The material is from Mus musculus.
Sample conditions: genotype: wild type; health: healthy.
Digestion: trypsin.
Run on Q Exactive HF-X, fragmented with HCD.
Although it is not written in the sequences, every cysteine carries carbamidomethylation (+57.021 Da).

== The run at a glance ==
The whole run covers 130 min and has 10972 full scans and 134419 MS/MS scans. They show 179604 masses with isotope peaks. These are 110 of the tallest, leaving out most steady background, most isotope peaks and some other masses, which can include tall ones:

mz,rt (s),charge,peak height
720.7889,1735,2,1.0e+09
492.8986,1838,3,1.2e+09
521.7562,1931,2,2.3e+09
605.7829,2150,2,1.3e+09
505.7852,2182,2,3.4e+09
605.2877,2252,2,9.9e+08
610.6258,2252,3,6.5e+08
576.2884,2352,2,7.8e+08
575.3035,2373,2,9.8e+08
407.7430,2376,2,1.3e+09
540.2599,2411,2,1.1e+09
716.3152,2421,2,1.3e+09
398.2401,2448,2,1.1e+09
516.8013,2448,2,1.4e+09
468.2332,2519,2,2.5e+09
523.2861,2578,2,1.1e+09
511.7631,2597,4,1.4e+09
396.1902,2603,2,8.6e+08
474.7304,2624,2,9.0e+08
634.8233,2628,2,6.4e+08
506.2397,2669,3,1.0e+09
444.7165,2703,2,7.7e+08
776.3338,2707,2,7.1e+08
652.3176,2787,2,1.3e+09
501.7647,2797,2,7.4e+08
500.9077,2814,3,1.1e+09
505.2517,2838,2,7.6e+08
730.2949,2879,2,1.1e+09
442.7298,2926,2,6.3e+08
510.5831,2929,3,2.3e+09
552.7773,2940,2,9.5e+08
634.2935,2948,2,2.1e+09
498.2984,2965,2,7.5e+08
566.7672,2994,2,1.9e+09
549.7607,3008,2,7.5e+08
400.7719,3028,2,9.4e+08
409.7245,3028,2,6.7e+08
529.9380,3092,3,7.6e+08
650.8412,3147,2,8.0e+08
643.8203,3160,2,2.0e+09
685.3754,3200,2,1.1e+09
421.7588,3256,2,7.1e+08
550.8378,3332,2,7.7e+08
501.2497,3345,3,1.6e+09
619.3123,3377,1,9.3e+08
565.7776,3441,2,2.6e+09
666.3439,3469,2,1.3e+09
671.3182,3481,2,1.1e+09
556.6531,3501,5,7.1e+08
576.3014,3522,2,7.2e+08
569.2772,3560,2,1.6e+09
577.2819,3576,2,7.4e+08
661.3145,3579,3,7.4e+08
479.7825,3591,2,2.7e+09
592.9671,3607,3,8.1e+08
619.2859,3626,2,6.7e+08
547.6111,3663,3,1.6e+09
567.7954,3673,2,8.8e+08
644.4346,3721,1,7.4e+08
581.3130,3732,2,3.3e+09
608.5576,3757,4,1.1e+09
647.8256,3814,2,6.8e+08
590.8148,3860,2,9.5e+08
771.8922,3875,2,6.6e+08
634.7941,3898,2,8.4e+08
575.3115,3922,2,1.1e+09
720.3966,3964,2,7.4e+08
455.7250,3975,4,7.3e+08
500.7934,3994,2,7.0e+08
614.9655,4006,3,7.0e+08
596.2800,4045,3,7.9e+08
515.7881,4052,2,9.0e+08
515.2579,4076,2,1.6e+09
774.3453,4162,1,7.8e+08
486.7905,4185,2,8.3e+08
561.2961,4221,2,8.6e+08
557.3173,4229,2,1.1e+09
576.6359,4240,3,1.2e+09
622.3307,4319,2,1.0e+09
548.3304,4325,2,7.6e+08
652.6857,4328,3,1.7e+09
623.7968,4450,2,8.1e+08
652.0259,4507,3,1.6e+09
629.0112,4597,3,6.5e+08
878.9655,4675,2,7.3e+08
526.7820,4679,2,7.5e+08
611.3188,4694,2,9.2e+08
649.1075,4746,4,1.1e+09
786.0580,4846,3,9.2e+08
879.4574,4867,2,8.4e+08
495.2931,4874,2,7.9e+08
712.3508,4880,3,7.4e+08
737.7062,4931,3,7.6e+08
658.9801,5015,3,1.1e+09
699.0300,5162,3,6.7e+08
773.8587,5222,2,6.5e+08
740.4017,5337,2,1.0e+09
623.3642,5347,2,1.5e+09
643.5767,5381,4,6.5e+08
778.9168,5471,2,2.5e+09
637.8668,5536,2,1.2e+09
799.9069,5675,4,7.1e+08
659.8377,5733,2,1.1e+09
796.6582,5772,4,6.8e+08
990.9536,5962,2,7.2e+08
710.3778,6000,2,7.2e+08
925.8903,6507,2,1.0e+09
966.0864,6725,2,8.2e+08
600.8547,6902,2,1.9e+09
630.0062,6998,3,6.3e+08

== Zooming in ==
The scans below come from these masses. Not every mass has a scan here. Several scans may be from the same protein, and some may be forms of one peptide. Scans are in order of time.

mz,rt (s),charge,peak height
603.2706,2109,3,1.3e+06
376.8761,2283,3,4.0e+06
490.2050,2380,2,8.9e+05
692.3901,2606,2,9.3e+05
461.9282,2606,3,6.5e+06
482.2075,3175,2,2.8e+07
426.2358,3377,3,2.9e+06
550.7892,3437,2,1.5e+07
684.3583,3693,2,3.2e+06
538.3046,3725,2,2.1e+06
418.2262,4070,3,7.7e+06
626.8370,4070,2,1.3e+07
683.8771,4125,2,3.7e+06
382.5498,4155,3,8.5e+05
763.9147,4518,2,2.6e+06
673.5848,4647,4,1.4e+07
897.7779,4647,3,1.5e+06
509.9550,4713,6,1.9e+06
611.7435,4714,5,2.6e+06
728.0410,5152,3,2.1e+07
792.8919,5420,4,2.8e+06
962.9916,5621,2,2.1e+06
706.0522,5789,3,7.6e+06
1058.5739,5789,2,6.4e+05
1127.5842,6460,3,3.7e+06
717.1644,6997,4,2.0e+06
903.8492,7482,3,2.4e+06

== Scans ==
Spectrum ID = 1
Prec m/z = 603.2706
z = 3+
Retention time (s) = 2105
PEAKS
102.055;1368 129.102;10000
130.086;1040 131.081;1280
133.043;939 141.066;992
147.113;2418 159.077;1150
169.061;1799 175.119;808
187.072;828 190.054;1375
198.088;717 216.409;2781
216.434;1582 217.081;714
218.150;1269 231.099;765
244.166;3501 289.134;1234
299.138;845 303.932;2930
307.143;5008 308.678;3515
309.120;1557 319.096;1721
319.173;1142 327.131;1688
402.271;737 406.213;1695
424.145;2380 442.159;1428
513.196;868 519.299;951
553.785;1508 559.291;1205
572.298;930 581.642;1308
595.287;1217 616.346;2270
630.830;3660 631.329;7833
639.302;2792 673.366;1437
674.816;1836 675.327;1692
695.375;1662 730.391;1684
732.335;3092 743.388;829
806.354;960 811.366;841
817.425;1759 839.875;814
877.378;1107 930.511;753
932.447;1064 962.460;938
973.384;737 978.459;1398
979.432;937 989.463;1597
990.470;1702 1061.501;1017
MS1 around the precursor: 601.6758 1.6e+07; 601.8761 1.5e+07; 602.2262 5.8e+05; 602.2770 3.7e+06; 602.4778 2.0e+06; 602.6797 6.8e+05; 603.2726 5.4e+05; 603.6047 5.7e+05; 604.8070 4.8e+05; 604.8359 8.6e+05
Fragment assignments:
a1+	102.055
y1-H2O+	129.102
y1-NH3+	130.086
Imm-C(cam)	133.043
y1+	147.113
a2+	159.077
b2-H2O+	169.061
b2+	187.072
y2-H2O+	289.134
y2+	307.143
y5++	308.678
b4-H2O+	327.131
y3+	406.213
b5-H2O+	442.159
b6-H2O+	513.196
y4+	519.299
y11++	559.291
y5+	616.346
y12++	639.302
y6+	673.366
y13++	674.816
y7+	730.391
y14++	732.335
y16++	811.366
y8+	817.425
y17++	839.875
y9+	932.447
b10-H2O+	973.384
y10+	989.463
y10+ iso1	990.470
Candidates:
- EGGTDACKGDSGGPLVCK (prob. 99%)
Protein: Plasma kallikrein (Klkb1, P26262)

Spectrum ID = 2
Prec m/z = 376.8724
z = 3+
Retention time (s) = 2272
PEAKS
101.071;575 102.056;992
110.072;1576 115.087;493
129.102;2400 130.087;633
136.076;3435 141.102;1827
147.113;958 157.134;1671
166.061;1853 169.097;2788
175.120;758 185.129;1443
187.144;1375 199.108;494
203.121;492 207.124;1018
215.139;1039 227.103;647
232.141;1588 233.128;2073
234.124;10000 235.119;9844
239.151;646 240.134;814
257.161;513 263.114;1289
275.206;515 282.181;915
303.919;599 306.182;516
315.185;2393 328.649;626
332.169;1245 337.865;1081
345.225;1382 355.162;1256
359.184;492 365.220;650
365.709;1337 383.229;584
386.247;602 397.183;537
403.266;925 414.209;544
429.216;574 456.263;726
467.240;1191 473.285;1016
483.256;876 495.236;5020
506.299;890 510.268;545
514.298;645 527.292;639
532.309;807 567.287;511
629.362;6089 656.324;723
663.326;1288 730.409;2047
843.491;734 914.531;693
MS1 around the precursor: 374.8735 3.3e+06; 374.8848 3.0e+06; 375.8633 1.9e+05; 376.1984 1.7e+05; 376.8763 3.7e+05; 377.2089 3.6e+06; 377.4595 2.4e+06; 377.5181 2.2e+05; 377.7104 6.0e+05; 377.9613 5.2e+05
Fragment assignments:
a1+	101.071
Imm-E	102.056
y1+	175.120
y2+	232.141
y3+	345.225
b3-NH3+	397.183
b3+	414.209
y4-NH3+	456.263
y4+	473.285
b4-NH3+	510.268
b4+	527.292
Candidates:
- QRELEQLGR (prob. 90%)
Protein: Plectin (Plec, Q9QXS1)
Apparently also in the isolation window: PHPYPALTPEQKK (4+), giving y1+ 147.113, b2+ 235.119, y2+ 275.206, y3+ 403.266, b4+ 495.236, y4+ 532.309, y5+ 629.362, b6+ 663.326, y6+ 730.409, y7+ 843.491, y8+ 914.531

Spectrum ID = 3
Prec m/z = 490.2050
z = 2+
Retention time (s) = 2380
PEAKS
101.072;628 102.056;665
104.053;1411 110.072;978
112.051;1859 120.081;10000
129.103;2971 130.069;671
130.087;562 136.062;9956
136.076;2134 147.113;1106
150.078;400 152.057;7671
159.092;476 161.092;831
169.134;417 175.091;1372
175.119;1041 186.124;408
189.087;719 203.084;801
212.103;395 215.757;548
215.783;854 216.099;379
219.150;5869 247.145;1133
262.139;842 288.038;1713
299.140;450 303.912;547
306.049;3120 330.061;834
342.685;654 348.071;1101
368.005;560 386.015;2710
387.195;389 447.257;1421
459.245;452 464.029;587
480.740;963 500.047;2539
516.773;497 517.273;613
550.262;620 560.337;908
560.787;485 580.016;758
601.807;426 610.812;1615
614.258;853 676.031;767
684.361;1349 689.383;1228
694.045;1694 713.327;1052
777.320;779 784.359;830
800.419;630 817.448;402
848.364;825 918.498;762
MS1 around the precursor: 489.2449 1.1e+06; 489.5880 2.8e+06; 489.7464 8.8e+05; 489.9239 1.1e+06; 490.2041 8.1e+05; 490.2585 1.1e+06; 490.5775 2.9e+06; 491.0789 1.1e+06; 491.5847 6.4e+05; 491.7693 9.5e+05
Fragment assignments:
Imm-E	102.056
Imm-M	104.053
Imm-Y	136.076
a2+	175.091
y1+	175.119
b2+	203.084
y3-CH4SO+	387.195
y4-CH4SO+	550.262
y4+	614.258
y5-CH4SO+	713.327
y5+	777.320
y6-CH4SO+	784.359
y6+	848.364
Candidates:
- MAYYEM[Oxidation]R (prob. 90%)
Protein: N-acylneuraminate cytidylyltransferase (Cmas, Q99KK2)

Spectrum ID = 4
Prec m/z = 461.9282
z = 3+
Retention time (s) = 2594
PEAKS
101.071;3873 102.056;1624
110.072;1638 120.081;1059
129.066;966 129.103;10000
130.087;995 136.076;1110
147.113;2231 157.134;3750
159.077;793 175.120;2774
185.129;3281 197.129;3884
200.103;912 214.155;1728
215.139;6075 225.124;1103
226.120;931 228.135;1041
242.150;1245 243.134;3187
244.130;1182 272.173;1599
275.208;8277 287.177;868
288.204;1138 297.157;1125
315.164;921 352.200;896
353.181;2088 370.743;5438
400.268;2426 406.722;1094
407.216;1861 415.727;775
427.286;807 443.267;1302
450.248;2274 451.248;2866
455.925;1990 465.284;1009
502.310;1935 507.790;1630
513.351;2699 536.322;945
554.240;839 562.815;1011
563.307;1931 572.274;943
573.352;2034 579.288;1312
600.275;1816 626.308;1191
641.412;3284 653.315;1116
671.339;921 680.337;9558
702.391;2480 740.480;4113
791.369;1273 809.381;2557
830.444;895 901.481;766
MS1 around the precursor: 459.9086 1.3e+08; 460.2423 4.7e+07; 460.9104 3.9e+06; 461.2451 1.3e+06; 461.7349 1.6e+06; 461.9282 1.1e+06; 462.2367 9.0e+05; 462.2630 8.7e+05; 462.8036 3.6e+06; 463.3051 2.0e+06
Fragment assignments:
a1+	101.071
Imm-E	102.056
y1+	175.120
a2+	214.155
b2-NH3+	225.124
b2+	242.150
y5++	287.177
b3-H2O+	352.200
b3-NH3+	353.181
y7-H2O++	406.722
y7-NH3++	407.216
y7++	415.727
y8++	451.248
precursor-H2O+++	455.925
b4-H2O+	465.284
y4+	502.310
y9++	507.790
b5-H2O+	536.322
y10-H2O++	562.815
y10-NH3++	563.307
y5+	573.352
y6+	702.391
y7+	830.444
y8+	901.481
Candidates:
- QLQLAQEAAQKR (prob. 99%)
Protein: Plectin (Plec, Q9QXS1)
Apparently also in the isolation window: AIVQLKPR (2+), giving b2+ 185.129, y2+ 272.173, y3+ 400.268, y4+ 513.351, y5+ 641.412, y6+ 740.480

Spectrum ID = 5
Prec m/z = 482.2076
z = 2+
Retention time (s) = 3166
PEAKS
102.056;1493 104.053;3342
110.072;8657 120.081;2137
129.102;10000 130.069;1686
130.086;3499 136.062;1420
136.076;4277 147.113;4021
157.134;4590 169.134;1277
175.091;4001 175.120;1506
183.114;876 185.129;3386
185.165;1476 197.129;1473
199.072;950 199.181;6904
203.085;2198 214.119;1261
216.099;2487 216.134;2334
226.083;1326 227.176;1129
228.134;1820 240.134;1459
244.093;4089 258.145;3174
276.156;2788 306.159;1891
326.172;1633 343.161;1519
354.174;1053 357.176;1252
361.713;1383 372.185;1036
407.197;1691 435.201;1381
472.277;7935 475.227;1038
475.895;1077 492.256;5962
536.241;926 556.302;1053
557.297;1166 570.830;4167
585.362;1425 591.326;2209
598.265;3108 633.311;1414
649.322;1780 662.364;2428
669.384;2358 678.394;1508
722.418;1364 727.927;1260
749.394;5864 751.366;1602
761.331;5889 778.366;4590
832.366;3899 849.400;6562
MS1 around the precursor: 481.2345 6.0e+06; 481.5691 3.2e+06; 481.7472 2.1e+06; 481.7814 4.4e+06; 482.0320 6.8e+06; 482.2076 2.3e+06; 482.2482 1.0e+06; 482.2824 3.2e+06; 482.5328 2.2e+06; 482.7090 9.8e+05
Compared with scan 3, this peptide measures about 15.99 Da lighter. The peaks in common include scan 3's b2+ and y1+. Moved by the same mass: scan 3's y4+ to 598.265, y5+ to 761.331, y6+ to 832.366.
Fragment assignments:
Imm-E	102.056
Imm-M	104.053
Imm-Y	136.076
a2+	175.091
y1+	175.120
b2+	203.085
y2+	306.159
y3+	435.201
y4+	598.265
y5+	761.331
y6+	832.366
Candidates:
- MAYYEMR (prob. 99%)
Protein: N-acylneuraminate cytidylyltransferase (Cmas, Q99KK2)

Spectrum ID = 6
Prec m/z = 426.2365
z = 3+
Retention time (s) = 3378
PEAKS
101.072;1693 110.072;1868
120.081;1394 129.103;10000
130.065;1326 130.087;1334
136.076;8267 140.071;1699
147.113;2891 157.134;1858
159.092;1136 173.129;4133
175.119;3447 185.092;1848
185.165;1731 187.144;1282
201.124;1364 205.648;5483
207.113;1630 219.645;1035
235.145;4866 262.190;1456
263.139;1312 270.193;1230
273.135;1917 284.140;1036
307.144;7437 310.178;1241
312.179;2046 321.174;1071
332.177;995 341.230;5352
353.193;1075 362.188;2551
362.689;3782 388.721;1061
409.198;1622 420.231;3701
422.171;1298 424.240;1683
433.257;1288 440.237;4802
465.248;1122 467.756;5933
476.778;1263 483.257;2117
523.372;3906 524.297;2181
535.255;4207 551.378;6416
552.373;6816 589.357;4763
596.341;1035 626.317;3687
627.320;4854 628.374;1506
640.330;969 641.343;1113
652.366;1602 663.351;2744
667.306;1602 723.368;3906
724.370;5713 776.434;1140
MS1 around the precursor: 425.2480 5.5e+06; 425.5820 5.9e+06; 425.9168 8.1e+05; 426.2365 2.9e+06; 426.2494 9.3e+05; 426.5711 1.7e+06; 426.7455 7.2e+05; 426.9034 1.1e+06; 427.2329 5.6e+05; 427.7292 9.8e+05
Fragment assignments:
a1+	101.072
y1-H2O+	129.103
y1-NH3+	130.087
y1+	147.113
y2+	307.144
y5++	332.177
y6++	388.721
precursor-H2O+++	420.231
y3+	422.171
y7++	424.240
y8++	467.756
b9-H2O++	476.778
b5-H2O+	483.257
y9++	524.297
y4+	535.255
b6-H2O+	596.341
y5+	663.351
y6+	776.434
Candidates:
- QTLSALKLDCK (prob. 99%)
Protein: N-acylneuraminate cytidylyltransferase (Cmas, Q99KK2)
Apparently also in the isolation window: LRAPLPWQHR (3+), giving y1+ 175.119, b2+ 270.193, y2+ 312.179, b3+ 341.230, y3+ 440.237, y4+ 626.317, y5+ 723.368

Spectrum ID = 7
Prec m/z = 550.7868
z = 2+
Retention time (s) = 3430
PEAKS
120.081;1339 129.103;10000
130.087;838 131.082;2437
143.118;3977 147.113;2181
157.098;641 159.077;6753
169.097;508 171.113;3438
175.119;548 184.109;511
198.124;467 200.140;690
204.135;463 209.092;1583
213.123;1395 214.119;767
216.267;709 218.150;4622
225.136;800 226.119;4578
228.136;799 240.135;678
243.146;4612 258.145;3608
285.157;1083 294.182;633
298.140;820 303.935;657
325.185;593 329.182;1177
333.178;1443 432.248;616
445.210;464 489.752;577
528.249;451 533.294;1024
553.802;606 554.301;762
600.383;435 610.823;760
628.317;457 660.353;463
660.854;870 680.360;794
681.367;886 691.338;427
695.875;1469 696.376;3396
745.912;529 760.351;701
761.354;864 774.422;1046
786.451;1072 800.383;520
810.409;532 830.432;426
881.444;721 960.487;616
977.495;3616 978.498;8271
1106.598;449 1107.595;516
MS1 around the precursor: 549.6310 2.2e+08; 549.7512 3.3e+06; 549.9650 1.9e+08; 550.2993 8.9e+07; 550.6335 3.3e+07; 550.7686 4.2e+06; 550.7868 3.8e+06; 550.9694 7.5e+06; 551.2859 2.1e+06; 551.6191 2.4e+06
Fragment assignments:
y1+	175.119
y5+	600.383
y7+	786.451
Candidates:
- GGAEGELQALR (prob. 65%)
- PQVGEGTKER (prob. 5%)
Protein: Plectin (Plec, Q9QXS1), if the peptide is right
Apparently also in the isolation window: TGVAVNKPAEFTVDAK (3+), giving y1+ 147.113, b2+ 159.077, y2+ 218.150, b3+ 258.145, b4+ 329.182, y3+ 333.178, y4+ 432.248, y5+ 533.294, y6+ 680.360, y9+ 977.495

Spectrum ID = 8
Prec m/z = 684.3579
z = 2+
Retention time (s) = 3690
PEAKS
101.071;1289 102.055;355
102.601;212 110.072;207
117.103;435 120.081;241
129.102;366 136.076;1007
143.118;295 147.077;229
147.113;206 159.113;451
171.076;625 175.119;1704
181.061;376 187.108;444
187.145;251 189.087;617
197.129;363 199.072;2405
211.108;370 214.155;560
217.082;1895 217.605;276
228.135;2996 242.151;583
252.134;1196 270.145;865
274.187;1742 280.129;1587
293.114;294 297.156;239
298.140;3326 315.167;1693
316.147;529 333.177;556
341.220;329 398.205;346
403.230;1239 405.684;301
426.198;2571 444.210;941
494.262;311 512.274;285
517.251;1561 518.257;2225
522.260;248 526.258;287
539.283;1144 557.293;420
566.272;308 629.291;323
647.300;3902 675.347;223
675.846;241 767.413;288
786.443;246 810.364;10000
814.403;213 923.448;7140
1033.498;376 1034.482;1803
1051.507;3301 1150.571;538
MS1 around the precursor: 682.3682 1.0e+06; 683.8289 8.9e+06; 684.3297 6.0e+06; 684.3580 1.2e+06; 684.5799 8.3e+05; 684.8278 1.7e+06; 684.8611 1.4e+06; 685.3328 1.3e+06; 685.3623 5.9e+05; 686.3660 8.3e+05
Fragment assignments:
Imm-Q	101.071
Imm-E	102.055
y1+	175.119
precursor-H2O++	675.347
precursor-NH3++	675.846
y7+	786.443
Candidates:
- [Gln->pyro-Glu]-QRGGAEGELQALR (prob. 60%)
Protein: Plectin (Plec, Q9QXS1), if the peptide is right
Apparently also in the isolation window: ESVQLYEDEVR (2+), giving b2+ 217.082, y2+ 274.187, y3+ 403.230, b4+ 444.210, y4+ 518.257, b5+ 557.293, y5+ 647.300, y6+ 810.364, y7+ 923.448, y8+ 1051.507, y9+ 1150.571

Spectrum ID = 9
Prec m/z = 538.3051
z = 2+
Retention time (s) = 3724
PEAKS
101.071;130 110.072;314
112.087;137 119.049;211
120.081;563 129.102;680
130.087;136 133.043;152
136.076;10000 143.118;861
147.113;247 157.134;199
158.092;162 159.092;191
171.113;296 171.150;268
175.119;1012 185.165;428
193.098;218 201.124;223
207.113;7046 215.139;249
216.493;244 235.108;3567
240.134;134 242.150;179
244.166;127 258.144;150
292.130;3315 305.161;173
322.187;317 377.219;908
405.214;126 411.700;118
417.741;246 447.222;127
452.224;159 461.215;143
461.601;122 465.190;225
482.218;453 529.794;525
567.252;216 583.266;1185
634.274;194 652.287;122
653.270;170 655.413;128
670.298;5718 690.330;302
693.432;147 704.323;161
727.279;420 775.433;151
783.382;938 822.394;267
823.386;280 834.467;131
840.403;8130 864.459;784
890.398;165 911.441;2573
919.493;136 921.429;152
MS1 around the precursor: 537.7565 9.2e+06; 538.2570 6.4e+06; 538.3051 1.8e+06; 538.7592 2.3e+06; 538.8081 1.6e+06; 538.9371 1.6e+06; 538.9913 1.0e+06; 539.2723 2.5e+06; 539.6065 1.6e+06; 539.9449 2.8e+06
Fragment assignments:
Imm-Q	101.071
Imm-R-NH3	112.087
Imm-F	120.081
y1-NH3+	158.092
y1+	175.119
y2-NH3+	305.161
y2+	322.187
precursor-NH3++	529.794
y7+	919.493
Candidates:
- RDLLQQFR (prob. 90%)
Protein: Plectin (Plec, Q9QXS1)
Apparently also in the isolation window: YAGLSTCFR (2+), giving b2+ 235.108, b3+ 292.130, b4+ 405.214, y3+ 482.218, y4+ 583.266, y5+ 670.298, y6+ 783.382, y7+ 840.403, y8+ 911.441

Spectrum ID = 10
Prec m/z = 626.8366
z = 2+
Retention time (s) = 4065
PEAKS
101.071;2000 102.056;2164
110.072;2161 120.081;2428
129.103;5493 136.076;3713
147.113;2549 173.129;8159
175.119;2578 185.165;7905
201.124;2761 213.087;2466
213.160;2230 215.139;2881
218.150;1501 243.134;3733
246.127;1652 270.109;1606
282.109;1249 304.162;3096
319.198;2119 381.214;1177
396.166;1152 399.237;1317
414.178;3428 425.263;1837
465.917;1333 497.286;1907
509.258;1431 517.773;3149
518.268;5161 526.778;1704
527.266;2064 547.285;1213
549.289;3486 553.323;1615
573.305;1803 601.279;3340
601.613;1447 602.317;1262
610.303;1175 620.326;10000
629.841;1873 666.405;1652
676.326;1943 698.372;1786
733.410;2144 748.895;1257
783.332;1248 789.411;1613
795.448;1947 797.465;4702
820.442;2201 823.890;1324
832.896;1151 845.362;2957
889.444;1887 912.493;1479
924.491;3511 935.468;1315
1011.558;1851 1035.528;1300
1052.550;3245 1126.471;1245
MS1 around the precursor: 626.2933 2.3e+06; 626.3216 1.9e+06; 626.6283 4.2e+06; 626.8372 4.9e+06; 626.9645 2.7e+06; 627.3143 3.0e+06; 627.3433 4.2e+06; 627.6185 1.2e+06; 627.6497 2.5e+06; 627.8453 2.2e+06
Fragment assignments:
Imm-Q	101.071
Imm-E	102.056
Imm-H	110.072
a2+	173.129
y1+	175.119
b2+	201.124
y3+	425.263
y8-H2O++	517.773
y8-NH3++	518.268
y8++	526.778
y4+	553.323
y5+	666.405
y6+	795.448
y7+	924.491
y8-NH3+	1035.528
y8+	1052.550
Candidates:
- SIQEELQHLR (prob. 99%)
Protein: Plectin (Plec, Q9QXS1)
Apparently also in the isolation window: EFHITCGPDSLATETAK (3+), giving y1+ 147.113, y2+ 218.150, y3+ 319.198, b3+ 414.178, b4+ 527.266, y5+ 549.289, y6+ 620.326, y7+ 733.410, y8+ 820.442, b7+ 845.362, y9+ 935.468

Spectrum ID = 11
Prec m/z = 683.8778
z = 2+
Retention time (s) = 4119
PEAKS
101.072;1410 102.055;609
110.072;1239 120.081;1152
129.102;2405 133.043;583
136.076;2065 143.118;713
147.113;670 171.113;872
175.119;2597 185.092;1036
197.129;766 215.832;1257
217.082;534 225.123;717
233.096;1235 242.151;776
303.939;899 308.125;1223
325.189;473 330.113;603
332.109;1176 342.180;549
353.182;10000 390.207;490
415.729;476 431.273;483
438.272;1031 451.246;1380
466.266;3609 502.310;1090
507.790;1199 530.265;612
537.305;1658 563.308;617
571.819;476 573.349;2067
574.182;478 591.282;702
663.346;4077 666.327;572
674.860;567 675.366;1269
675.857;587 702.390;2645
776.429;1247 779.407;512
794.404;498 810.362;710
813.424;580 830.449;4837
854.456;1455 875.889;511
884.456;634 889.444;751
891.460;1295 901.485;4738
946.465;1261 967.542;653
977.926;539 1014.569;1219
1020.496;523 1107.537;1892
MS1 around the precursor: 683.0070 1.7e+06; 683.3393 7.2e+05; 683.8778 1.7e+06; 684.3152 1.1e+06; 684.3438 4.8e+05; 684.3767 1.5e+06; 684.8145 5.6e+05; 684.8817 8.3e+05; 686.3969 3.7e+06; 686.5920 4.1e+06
Against scan 4, the neutral mass is about 17.02 Da lighter. The peaks in common include scan 4's y4+, y5+, y6+, y7+, y7++, y8+, y8++ and y9++. Moved by the same mass: that scan's b2+ to 225.123.
Fragment assignments:
Imm-Q	101.072
Imm-E	102.055
y1+	175.119
a2+	197.129
b2+	225.123
internal LQ	242.151
a3+	325.189
b3+	353.182
y7++	415.729
y3+	431.273
a4+	438.272
y8++	451.246
b4+	466.266
y4+	502.310
y9++	507.790
b5+	537.305
y10-NH3++	563.308
y10++	571.819
y5+	573.349
precursor-NH3++	675.366
y6+	702.390
b7+	794.404
y7-NH3+	813.424
y7+	830.449
y8-NH3+	884.456
y8+	901.485
y9+	1014.569
Candidates:
- [Gln->pyro-Glu]-QLQLAQEAAQKR (prob. 99%)
Protein: Plectin (Plec, Q9QXS1)
Apparently also in the isolation window: EMSEDLPYEVR (2+), giving y5+ 663.346, y6+ 776.429, y7+ 891.460, y8+ 1020.496, y9+ 1107.537

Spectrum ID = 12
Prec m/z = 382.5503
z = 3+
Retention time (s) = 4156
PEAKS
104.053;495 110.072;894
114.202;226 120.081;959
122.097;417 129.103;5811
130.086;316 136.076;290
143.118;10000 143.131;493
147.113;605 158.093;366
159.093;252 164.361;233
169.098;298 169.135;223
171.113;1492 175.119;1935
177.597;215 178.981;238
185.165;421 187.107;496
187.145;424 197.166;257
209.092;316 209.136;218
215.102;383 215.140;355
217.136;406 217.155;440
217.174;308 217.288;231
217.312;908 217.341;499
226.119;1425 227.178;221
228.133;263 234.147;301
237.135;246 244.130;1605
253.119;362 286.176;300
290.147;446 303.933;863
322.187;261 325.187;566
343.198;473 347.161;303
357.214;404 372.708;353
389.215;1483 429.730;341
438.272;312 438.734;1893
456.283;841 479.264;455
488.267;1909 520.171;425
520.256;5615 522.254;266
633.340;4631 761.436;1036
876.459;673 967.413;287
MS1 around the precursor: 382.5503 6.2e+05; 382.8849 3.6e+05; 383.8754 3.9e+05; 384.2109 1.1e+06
Fragment assignments:
Imm-M	104.053
a2+	143.118
y1-NH3+	158.093
b2+	171.113
y1+	175.119
internal VD-CO	187.107
internal VD	215.102
internal DK	244.130
y2+	290.147
internal VDK	343.198
internal DKI	357.214
y6-NH3++	372.708
y3+	389.215
y7-H2O++	429.730
y7++	438.734
internal LVDK	456.283
y8-H2O++	479.264
y8++	488.267
y4+	520.256
y5+	633.340
y6+	761.436
y7+	876.459
Candidates:
- GLVDKIMVDR (prob. 99%)
Protein: Plectin (Plec, Q9QXS1)

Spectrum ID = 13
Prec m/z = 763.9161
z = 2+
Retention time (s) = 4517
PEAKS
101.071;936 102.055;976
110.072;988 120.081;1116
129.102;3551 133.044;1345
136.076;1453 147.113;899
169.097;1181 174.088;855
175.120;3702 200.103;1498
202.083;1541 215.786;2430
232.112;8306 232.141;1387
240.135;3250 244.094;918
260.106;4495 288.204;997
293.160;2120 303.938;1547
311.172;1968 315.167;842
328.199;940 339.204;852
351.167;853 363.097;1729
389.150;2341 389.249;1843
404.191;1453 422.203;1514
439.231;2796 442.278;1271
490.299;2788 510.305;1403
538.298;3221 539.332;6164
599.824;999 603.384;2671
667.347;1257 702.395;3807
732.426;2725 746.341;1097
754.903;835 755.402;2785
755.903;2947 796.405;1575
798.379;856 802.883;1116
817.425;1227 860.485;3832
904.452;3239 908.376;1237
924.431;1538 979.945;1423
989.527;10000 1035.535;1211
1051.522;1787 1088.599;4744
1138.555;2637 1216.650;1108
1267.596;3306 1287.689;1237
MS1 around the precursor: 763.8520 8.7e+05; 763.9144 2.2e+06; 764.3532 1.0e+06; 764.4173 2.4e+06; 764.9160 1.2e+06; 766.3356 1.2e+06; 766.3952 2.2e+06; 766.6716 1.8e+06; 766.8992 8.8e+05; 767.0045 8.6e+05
Fragment assignments:
Imm-Q	101.071
Imm-E	102.055
y1+	175.120
internal AQ	200.103
b2+	240.135
y2+	288.204
b3-H2O+	293.160
b3+	311.172
internal KAQ	328.199
y3+	389.249
b4-NH3+	422.203
b4+	439.231
y4+	490.299
a5+	510.305
b5+	538.298
y10-H2O++	599.824
y5+	603.384
b6+	667.347
y6+	732.426
precursor-H2O++	754.903
precursor-NH3++	755.402
precursor-NH3++ iso1	755.903
y7+	860.485
y8+	989.527
y9+	1088.599
y10+	1216.650
y11+	1287.689
Candidates:
- [Gln->pyro-Glu]-QKAQVEQELTTLR (prob. 99%)
Protein: Plectin (Plec, Q9QXS1)

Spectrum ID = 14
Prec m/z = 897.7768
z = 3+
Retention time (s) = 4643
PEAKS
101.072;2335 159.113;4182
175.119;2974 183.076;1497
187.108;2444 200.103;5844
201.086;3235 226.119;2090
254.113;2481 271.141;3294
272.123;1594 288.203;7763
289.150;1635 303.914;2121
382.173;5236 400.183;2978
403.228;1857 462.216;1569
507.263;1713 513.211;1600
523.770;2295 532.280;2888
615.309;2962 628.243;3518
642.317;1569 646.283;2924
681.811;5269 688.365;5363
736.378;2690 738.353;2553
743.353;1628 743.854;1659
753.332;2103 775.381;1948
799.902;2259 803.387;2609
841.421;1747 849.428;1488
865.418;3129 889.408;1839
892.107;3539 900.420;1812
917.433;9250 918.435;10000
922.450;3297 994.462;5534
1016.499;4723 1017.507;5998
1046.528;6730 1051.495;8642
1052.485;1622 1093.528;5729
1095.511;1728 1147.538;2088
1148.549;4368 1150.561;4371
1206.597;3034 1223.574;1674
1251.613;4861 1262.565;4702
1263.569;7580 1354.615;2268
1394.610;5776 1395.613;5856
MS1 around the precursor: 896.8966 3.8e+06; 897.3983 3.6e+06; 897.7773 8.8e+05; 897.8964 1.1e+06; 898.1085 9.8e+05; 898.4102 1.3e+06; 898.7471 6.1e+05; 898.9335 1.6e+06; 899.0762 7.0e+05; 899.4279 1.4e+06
Fragment assignments:
Imm-Q	101.072
y1+	175.119
y4+	507.263
b10++	615.309
b5+	642.317
y6+	736.378
b12++	743.353
b12++ iso1	743.854
b13++	799.902
b14++	849.428
y7+	865.418
precursor-NH3+++	892.107
y8+	994.462
y17-H2O++	1016.499
y9+	1093.528
y19++	1147.538
y10+	1206.597
Candidates:
- RLQEDKEQMAQQLVEETQGFQR (prob. 90%)
Protein: Plectin (Plec, Q9QXS1)
Apparently also in the isolation window: EAAQMDMVNDGVEDLR (2+), giving b2+ 201.086, b3+ 272.123, y2+ 288.203, b4+ 400.183, y3+ 403.228, y6+ 688.365, y7+ 803.387, y8+ 917.433, y11+ 1262.565

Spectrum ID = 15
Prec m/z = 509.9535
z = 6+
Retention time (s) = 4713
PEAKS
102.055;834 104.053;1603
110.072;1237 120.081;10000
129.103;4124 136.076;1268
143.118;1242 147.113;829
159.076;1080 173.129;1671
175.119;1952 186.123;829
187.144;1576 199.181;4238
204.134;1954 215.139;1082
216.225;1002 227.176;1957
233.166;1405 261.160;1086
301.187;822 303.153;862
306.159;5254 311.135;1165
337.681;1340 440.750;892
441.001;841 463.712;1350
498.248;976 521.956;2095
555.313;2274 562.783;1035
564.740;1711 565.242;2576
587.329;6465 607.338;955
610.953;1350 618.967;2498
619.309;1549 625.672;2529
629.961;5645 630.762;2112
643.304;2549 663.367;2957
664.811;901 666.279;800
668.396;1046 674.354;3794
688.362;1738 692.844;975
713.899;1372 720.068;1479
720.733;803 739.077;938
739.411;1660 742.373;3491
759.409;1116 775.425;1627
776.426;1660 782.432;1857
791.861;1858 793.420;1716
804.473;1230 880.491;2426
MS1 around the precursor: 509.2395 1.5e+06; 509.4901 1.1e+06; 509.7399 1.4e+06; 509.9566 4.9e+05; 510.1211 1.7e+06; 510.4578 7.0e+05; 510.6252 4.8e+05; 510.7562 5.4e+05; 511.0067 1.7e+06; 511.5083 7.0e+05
Fragment assignments:
Imm-E	102.055
Imm-H	110.072
Imm-Y	136.076
y1+	175.119
a2+	199.181
b2+	227.176
y13+++	521.956
b5+	555.313
y15+++	587.329
y16+++	625.672
y17+++	663.367
b6+	668.396
y12++	713.899
y19+++	720.068
y20+++	739.077
y20+++ iso1	739.411
y13++	782.432
y15++	880.491
Candidates:
- LLEAQIATGGIIDPVHSHRVPVDVAYKR (prob. 90%)
Protein: Plectin (Plec, Q9QXS1)

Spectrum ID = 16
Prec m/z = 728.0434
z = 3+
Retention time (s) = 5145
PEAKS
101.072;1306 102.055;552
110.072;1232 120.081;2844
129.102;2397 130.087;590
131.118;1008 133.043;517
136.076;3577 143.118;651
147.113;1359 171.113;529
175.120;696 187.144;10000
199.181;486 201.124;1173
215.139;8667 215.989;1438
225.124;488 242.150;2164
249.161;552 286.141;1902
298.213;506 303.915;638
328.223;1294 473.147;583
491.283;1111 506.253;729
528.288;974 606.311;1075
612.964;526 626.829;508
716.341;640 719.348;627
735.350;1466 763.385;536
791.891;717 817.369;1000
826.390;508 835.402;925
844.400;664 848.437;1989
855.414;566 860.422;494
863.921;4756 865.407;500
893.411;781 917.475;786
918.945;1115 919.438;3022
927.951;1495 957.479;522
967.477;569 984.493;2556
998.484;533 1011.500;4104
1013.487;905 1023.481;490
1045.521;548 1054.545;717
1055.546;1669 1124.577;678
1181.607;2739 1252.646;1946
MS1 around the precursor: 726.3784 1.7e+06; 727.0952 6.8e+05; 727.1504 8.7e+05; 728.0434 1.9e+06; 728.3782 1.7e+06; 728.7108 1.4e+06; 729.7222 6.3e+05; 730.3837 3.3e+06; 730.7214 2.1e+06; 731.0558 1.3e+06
Fragment assignments:
Imm-Q	101.072
Imm-E	102.055
y1-H2O+	129.102
y1-NH3+	130.087
Imm-C(cam)	133.043
Imm-Y	136.076
internal GI-CO	143.118
y1+	147.113
internal GI	171.113
a2+	187.144
b2+	215.139
internal LQ	242.150
b3+	328.223
y4+	491.283
y8++	506.253
y5+	606.311
y11++	626.829
y6+	735.350
y13++	763.385
y14++	791.891
y15++	835.402
y7+	848.437
y16-NH3++	855.414
y16++	863.921
y17-H2O++	918.945
y17-NH3++	919.438
y17++	927.951
y18++	984.493
y8+	1011.500
y9+	1124.577
y10+	1181.607
y11+	1252.646
Candidates:
- TLLQGSGCLAGIYLEDSKEK (prob. 99%)
Protein: Plectin (Plec, Q9QXS1)

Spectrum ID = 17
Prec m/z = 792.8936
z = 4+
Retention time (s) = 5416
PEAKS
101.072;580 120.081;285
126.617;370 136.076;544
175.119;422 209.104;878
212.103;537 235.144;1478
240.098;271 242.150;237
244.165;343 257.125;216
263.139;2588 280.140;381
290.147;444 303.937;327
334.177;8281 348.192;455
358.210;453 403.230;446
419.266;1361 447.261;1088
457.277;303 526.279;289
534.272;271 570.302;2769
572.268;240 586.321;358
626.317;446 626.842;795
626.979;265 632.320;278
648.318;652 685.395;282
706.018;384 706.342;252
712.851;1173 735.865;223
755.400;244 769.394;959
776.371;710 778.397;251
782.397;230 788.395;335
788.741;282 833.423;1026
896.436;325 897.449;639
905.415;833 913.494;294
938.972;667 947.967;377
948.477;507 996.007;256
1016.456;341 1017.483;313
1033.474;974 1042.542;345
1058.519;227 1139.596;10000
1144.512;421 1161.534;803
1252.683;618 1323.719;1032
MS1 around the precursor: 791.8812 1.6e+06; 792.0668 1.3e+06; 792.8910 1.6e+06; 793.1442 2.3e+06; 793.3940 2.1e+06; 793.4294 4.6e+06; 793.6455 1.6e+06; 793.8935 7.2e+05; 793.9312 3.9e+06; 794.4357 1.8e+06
Fragment assignments:
Imm-Q	101.072
Imm-F	120.081
y1+	175.119
b2+	209.104
b3+	280.140
y2+	290.147
y3+	403.230
b5+	526.279
y4+	534.272
y9-H2O++	572.268
b16+++	632.320
y5+	648.318
b12++	712.851
b13++	769.394
y6+	776.371
precursor-H2O++++	788.395
b14++	833.423
b15++	897.449
y7+	905.415
b16-H2O++	938.972
b16++	947.967
b16++ iso1	948.477
b17-NH3++	996.007
y8-NH3+	1016.456
y8+	1033.474
y9-NH3+	1144.512
y9+	1161.534
Candidates:
- AHAFVVQQREEELQQTLQQEQNMLDR (prob. 99%)
Protein: Plectin (Plec, Q9QXS1)
Apparently also in the isolation window: VYALPEDLVEVNPK (2+), giving y2+ 244.165, b2+ 263.139, b3+ 334.177, y3+ 358.210, b4+ 447.261, y4+ 457.277, y5+ 586.321, y8+ 913.494, y9+ 1042.542, y10+ 1139.596, y11+ 1252.683, y12+ 1323.719

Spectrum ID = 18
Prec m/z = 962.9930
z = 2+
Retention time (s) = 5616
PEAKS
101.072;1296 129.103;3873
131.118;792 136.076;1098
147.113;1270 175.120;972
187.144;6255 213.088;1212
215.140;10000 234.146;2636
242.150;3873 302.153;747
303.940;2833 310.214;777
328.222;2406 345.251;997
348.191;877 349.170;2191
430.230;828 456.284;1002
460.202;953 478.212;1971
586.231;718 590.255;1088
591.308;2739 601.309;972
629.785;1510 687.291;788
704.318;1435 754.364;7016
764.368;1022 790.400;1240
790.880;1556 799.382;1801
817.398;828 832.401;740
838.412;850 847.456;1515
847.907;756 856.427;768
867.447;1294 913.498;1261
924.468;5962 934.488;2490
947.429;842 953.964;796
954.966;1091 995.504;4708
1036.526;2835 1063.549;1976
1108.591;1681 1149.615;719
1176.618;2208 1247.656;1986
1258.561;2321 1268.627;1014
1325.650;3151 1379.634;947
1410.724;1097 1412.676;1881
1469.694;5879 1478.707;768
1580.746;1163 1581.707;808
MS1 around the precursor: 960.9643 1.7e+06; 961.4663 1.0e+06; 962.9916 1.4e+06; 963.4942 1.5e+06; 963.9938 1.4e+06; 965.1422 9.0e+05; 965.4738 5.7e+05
Against scan 16, this peptide measures about 257.14 Da lighter. Recurring here: that scan's b2+, b3+ and y1+. Moved by the same mass: scan 16's y4+ to 234.146 (y2+ here), y5+ to 349.170 (y3+ here), y6+ to 478.212 (y4+ here), y7+ to 591.308 (y5+ here), y8+ to 754.364 (y6+ here).
Fragment assignments:
Imm-Q	101.072
y1-H2O+	129.103
Imm-Y	136.076
y1+	147.113
a2+	187.144
b2+	215.140
y2+	234.146
internal LQ	242.150
b3-H2O+	310.214
b3+	328.222
y3+	349.170
b4+	456.284
y4-H2O+	460.202
y4+	478.212
y5+	591.308
y6+	754.364
y15-NH3++	790.880
y15++	799.382
b8+	817.398
y7+	867.447
y8+	924.468
y9+	995.504
y10+	1108.591
y11+	1268.627
y12+	1325.650
y13+	1412.676
y14+	1469.694
y15-NH3+	1580.746
Candidates:
- TLLQGSGCLAGIYLEDSK (prob. 99%)
Protein: Plectin (Plec, Q9QXS1)

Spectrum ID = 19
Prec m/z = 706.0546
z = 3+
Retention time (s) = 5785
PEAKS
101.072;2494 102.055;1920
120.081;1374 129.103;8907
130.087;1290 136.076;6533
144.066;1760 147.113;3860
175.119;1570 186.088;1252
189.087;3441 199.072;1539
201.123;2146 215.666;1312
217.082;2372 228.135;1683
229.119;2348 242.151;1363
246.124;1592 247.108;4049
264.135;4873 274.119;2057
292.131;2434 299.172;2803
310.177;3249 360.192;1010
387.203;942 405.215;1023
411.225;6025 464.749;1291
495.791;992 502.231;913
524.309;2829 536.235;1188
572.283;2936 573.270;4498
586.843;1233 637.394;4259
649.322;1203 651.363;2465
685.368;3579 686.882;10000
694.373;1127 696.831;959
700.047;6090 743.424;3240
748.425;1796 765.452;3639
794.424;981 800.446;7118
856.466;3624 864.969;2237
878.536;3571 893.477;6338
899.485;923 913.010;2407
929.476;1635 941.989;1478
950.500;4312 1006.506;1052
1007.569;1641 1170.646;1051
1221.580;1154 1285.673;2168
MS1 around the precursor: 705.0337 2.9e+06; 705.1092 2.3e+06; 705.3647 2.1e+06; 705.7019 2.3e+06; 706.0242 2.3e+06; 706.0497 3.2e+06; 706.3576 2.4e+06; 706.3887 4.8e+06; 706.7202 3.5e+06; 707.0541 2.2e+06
Fragment assignments:
a1+	101.072
Imm-E	102.055
y1-H2O+	129.103
y1-NH3+	130.087
Imm-Y	136.076
y1+	147.113
internal NA	186.088
internal IN	228.135
internal LQ	242.151
a2+	264.135
b2-H2O+	274.119
b2+	292.131
internal INA	299.172
y2+	310.177
b3-H2O+	387.203
b3+	405.215
y3+	411.225
b8-H2O++	464.749
b4-NH3+	502.231
y4+	524.309
internal KDYE	536.235
b5-H2O+	572.283
b5-NH3+	573.270
y5+	637.394
b6-H2O+	685.368
precursor-H2O+++	700.047
y6-NH3+	748.425
y6+	765.452
y14++	856.466
y7+	878.536
y15++	913.010
b8-NH3+	929.476
y9+	1170.646
b10-NH3+	1221.580
y10+	1285.673
Candidates:
- QYINAIKDYELQLITYK (prob. 90%)
Protein: Plectin (Plec, Q9QXS1)

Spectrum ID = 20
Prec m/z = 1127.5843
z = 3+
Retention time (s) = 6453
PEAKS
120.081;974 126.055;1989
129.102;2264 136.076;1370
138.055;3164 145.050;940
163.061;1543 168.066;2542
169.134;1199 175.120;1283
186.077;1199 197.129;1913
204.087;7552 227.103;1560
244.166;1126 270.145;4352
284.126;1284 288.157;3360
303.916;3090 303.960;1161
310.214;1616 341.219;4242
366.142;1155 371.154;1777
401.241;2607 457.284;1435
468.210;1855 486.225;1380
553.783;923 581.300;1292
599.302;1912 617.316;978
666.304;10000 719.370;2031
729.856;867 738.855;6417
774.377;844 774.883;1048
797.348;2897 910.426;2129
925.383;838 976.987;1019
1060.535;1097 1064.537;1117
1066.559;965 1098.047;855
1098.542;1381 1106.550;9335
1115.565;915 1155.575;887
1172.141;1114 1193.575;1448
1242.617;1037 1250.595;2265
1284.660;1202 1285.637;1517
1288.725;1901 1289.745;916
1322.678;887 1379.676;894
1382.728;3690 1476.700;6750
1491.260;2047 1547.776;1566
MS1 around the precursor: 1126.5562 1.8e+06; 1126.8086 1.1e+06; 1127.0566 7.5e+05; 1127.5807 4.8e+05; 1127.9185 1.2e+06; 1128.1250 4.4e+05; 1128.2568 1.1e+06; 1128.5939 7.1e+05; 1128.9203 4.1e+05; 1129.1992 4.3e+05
Fragment assignments:
Imm-F	120.081
Imm-Y	136.076
internal PV-CO	169.134
y1+	175.120
internal PV	197.129
internal EP	227.103
b3-H2O+	270.145
internal PEG	284.126
b3+	288.157
internal PVL	310.214
b4+	401.241
internal PVLF	457.284
internal PEGSP	468.210
y9++	553.783
b6-H2O+	599.302
b6+	617.316
y5+	666.304
y13-H2O++	729.856
y13++	738.855
y14++	774.377
y14++ iso1	774.883
y6+	797.348
y7+	910.426
y20++	1098.047
y20++ iso1	1098.542
y9+	1106.550
y10+	1193.575
y11+	1250.595
y23++	1284.660
y25++	1382.728
y13+	1476.700
Candidates:
- STVLSEPVLFLKPSTAYAPEGSPVLMPAYCR (prob. 90%)
Protein: Oxaloacetate tautomerase FAHD1, mitochondrial (Fahd1, Q8R0F8)

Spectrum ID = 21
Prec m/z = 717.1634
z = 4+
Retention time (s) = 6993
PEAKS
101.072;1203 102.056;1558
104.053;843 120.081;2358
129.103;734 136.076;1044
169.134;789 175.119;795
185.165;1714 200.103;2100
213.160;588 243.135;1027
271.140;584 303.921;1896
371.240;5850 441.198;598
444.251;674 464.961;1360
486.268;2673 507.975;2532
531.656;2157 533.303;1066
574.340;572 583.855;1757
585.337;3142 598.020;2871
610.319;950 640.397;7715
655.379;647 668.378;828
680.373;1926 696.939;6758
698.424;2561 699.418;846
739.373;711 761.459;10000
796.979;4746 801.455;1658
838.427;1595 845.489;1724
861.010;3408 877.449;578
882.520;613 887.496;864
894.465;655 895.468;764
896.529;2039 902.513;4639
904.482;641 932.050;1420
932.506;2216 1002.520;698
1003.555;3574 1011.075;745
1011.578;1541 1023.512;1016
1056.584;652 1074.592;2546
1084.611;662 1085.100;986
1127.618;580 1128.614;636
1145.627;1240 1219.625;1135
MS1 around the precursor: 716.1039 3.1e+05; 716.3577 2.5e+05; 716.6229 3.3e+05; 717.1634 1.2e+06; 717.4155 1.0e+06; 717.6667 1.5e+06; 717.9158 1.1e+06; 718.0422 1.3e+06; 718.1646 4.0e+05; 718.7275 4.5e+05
Fragment assignments:
Imm-Q	101.072
Imm-E	102.056
Imm-F	120.081
y1+	175.119
internal LV-CO	185.165
internal AQ	200.103
internal LV	213.160
internal LE	243.135
internal AQA	271.140
y3+	371.240
b13+++	464.961
y4+	486.268
b14+++	507.975
b15+++	531.656
b16+++	574.340
b11++	583.855
y5+	585.337
b17+++	598.020
b12++	640.397
b19+++	655.379
b13++	696.939
y6+	698.424
b14++	761.459
b15++	796.979
y7+	845.489
b16++	861.010
b17++	896.529
y8+	902.513
b18++	932.050
y9+	1003.555
b20++	1011.075
b20++ iso1	1011.578
y10-H2O+	1056.584
y10+	1074.592
b21++	1084.611
y11-H2O+	1127.618
y11-NH3+	1128.614
y11+	1145.627
Candidates:
- RGLLRPSTATLLLEAQAATGFLVDPVR (prob. 99%)
Protein: Plectin (Plec, Q9QXS1)

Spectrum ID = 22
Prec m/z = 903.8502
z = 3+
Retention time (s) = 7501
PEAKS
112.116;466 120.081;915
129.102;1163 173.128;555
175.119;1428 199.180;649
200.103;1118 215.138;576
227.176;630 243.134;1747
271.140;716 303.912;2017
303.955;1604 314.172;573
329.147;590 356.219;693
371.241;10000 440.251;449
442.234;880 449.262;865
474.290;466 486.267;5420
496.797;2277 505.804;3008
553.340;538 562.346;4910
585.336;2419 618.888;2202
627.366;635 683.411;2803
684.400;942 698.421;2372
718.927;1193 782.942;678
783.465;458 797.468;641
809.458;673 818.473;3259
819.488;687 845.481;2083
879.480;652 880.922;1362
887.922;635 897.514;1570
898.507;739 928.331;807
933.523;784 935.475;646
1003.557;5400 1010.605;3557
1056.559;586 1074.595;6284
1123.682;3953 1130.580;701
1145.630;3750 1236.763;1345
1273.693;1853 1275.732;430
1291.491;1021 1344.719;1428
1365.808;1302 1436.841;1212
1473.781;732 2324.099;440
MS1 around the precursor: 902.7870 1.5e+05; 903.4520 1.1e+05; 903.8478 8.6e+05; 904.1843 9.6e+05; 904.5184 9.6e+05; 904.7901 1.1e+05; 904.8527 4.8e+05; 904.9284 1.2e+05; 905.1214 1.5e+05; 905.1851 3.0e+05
Compared with scan 21, this peptide measures about 156.10 Da lighter. Recurring here: scan 21's y3+, y4+, y5+, y6+, y7+, y9+, y10+ and y11+. Moved by the same mass, divided by the ion's charge: that scan's b11++ to 505.804 (b10++ here), b12++ to 562.346 (b11++ here), b13++ to 618.888 (b12++ here), b14++ to 683.411 (b13++ here), b15++ to 718.927 (b14++ here).
Fragment assignments:
Imm-F	120.081
y1+	175.119
internal LL-CO	199.180
internal AQ	200.103
internal TL	215.138
internal LL	227.176
internal LE	243.134
internal AQA	271.140
internal LEA	314.172
internal EAQ	329.147
internal LLE	356.219
y3+	371.241
b9-H2O++	440.251
b9++	449.262
y4+	486.267
b10-H2O++	496.797
b10++	505.804
b11-H2O++	553.340
b11++	562.346
y5+	585.336
b12++	618.888
b13++	683.411
y6+	698.421
b14++	718.927
b16++	818.473
y7+	845.481
b9+	897.514
y17-NH3++	898.507
y9+	1003.557
b10+	1010.605
y10+	1074.595
b11+	1123.682
y11+	1145.630
b12+	1236.763
y12+	1273.693
y13+	1344.719
b13+	1365.808
b14+	1436.841
y14+	1473.781
Candidates:
- GLLRPSTATLLLEAQAATGFLVDPVR (prob. 99%)
Protein: Plectin (Plec, Q9QXS1)

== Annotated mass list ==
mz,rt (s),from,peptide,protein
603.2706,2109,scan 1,EGGTDACKGDSGGPLVCK,Klkb1
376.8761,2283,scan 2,QRELEQLGR,Plec
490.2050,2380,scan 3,MAYYEM[Oxidation]R,Cmas
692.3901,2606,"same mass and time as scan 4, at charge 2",QLQLAQEAAQKR,Plec
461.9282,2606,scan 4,QLQLAQEAAQKR,Plec
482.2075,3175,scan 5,MAYYEMR,Cmas
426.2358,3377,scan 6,QTLSALKLDCK,Cmas
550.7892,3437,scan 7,GGAEGELQALR (uncertain),"Plec, if the peptide is right"
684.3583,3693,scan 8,[Gln->pyro-Glu]-QRGGAEGELQALR (uncertain),"Plec, if the peptide is right"
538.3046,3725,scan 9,RDLLQQFR,Plec
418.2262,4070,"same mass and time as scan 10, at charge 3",SIQEELQHLR,Plec
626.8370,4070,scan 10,SIQEELQHLR,Plec
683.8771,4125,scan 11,[Gln->pyro-Glu]-QLQLAQEAAQKR,Plec
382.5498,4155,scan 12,GLVDKIMVDR,Plec
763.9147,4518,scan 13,[Gln->pyro-Glu]-QKAQVEQELTTLR,Plec
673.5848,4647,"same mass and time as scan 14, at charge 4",RLQEDKEQMAQQLVEETQGFQR,Plec
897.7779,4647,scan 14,RLQEDKEQMAQQLVEETQGFQR,Plec
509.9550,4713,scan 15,LLEAQIATGGIIDPVHSHRVPVDVAYKR,Plec
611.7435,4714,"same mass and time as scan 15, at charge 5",LLEAQIATGGIIDPVHSHRVPVDVAYKR,Plec
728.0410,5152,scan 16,TLLQGSGCLAGIYLEDSKEK,Plec
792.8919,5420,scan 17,AHAFVVQQREEELQQTLQQEQNMLDR,Plec
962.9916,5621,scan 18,TLLQGSGCLAGIYLEDSK,Plec
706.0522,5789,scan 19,QYINAIKDYELQLITYK,Plec
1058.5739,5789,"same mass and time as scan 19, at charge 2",QYINAIKDYELQLITYK,Plec
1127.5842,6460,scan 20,STVLSEPVLFLKPSTAYAPEGSPVLMPAYCR,Fahd1
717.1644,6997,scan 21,RGLLRPSTATLLLEAQAATGFLVDPVR,Plec
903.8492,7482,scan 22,GLLRPSTATLLLEAQAATGFLVDPVR,Plec

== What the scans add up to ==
- Scans 2, 4, 9, 10, 11, 12, 13, 14, 15, 16, 17, 18, 19, 21 and 22: 14 peptides of Plectin (Plec, Q9QXS1). These scans cover residues 1344-1352, 1419-1435, 1562-1571, 2180-2191, 2198-2223, 2325-2337, 2490-2511, 2949-2976, 3083-3090, 3493-3512, 3521-3547 and 4483-4492 of its 4691 residues. Scans 7 and 8 may belong here too.
- Scans 3, 5 and 6: 2 peptides of N-acylneuraminate cytidylyltransferase (Cmas, Q99KK2). These scans cover residues 233-239 and 330-340 of its 432 residues.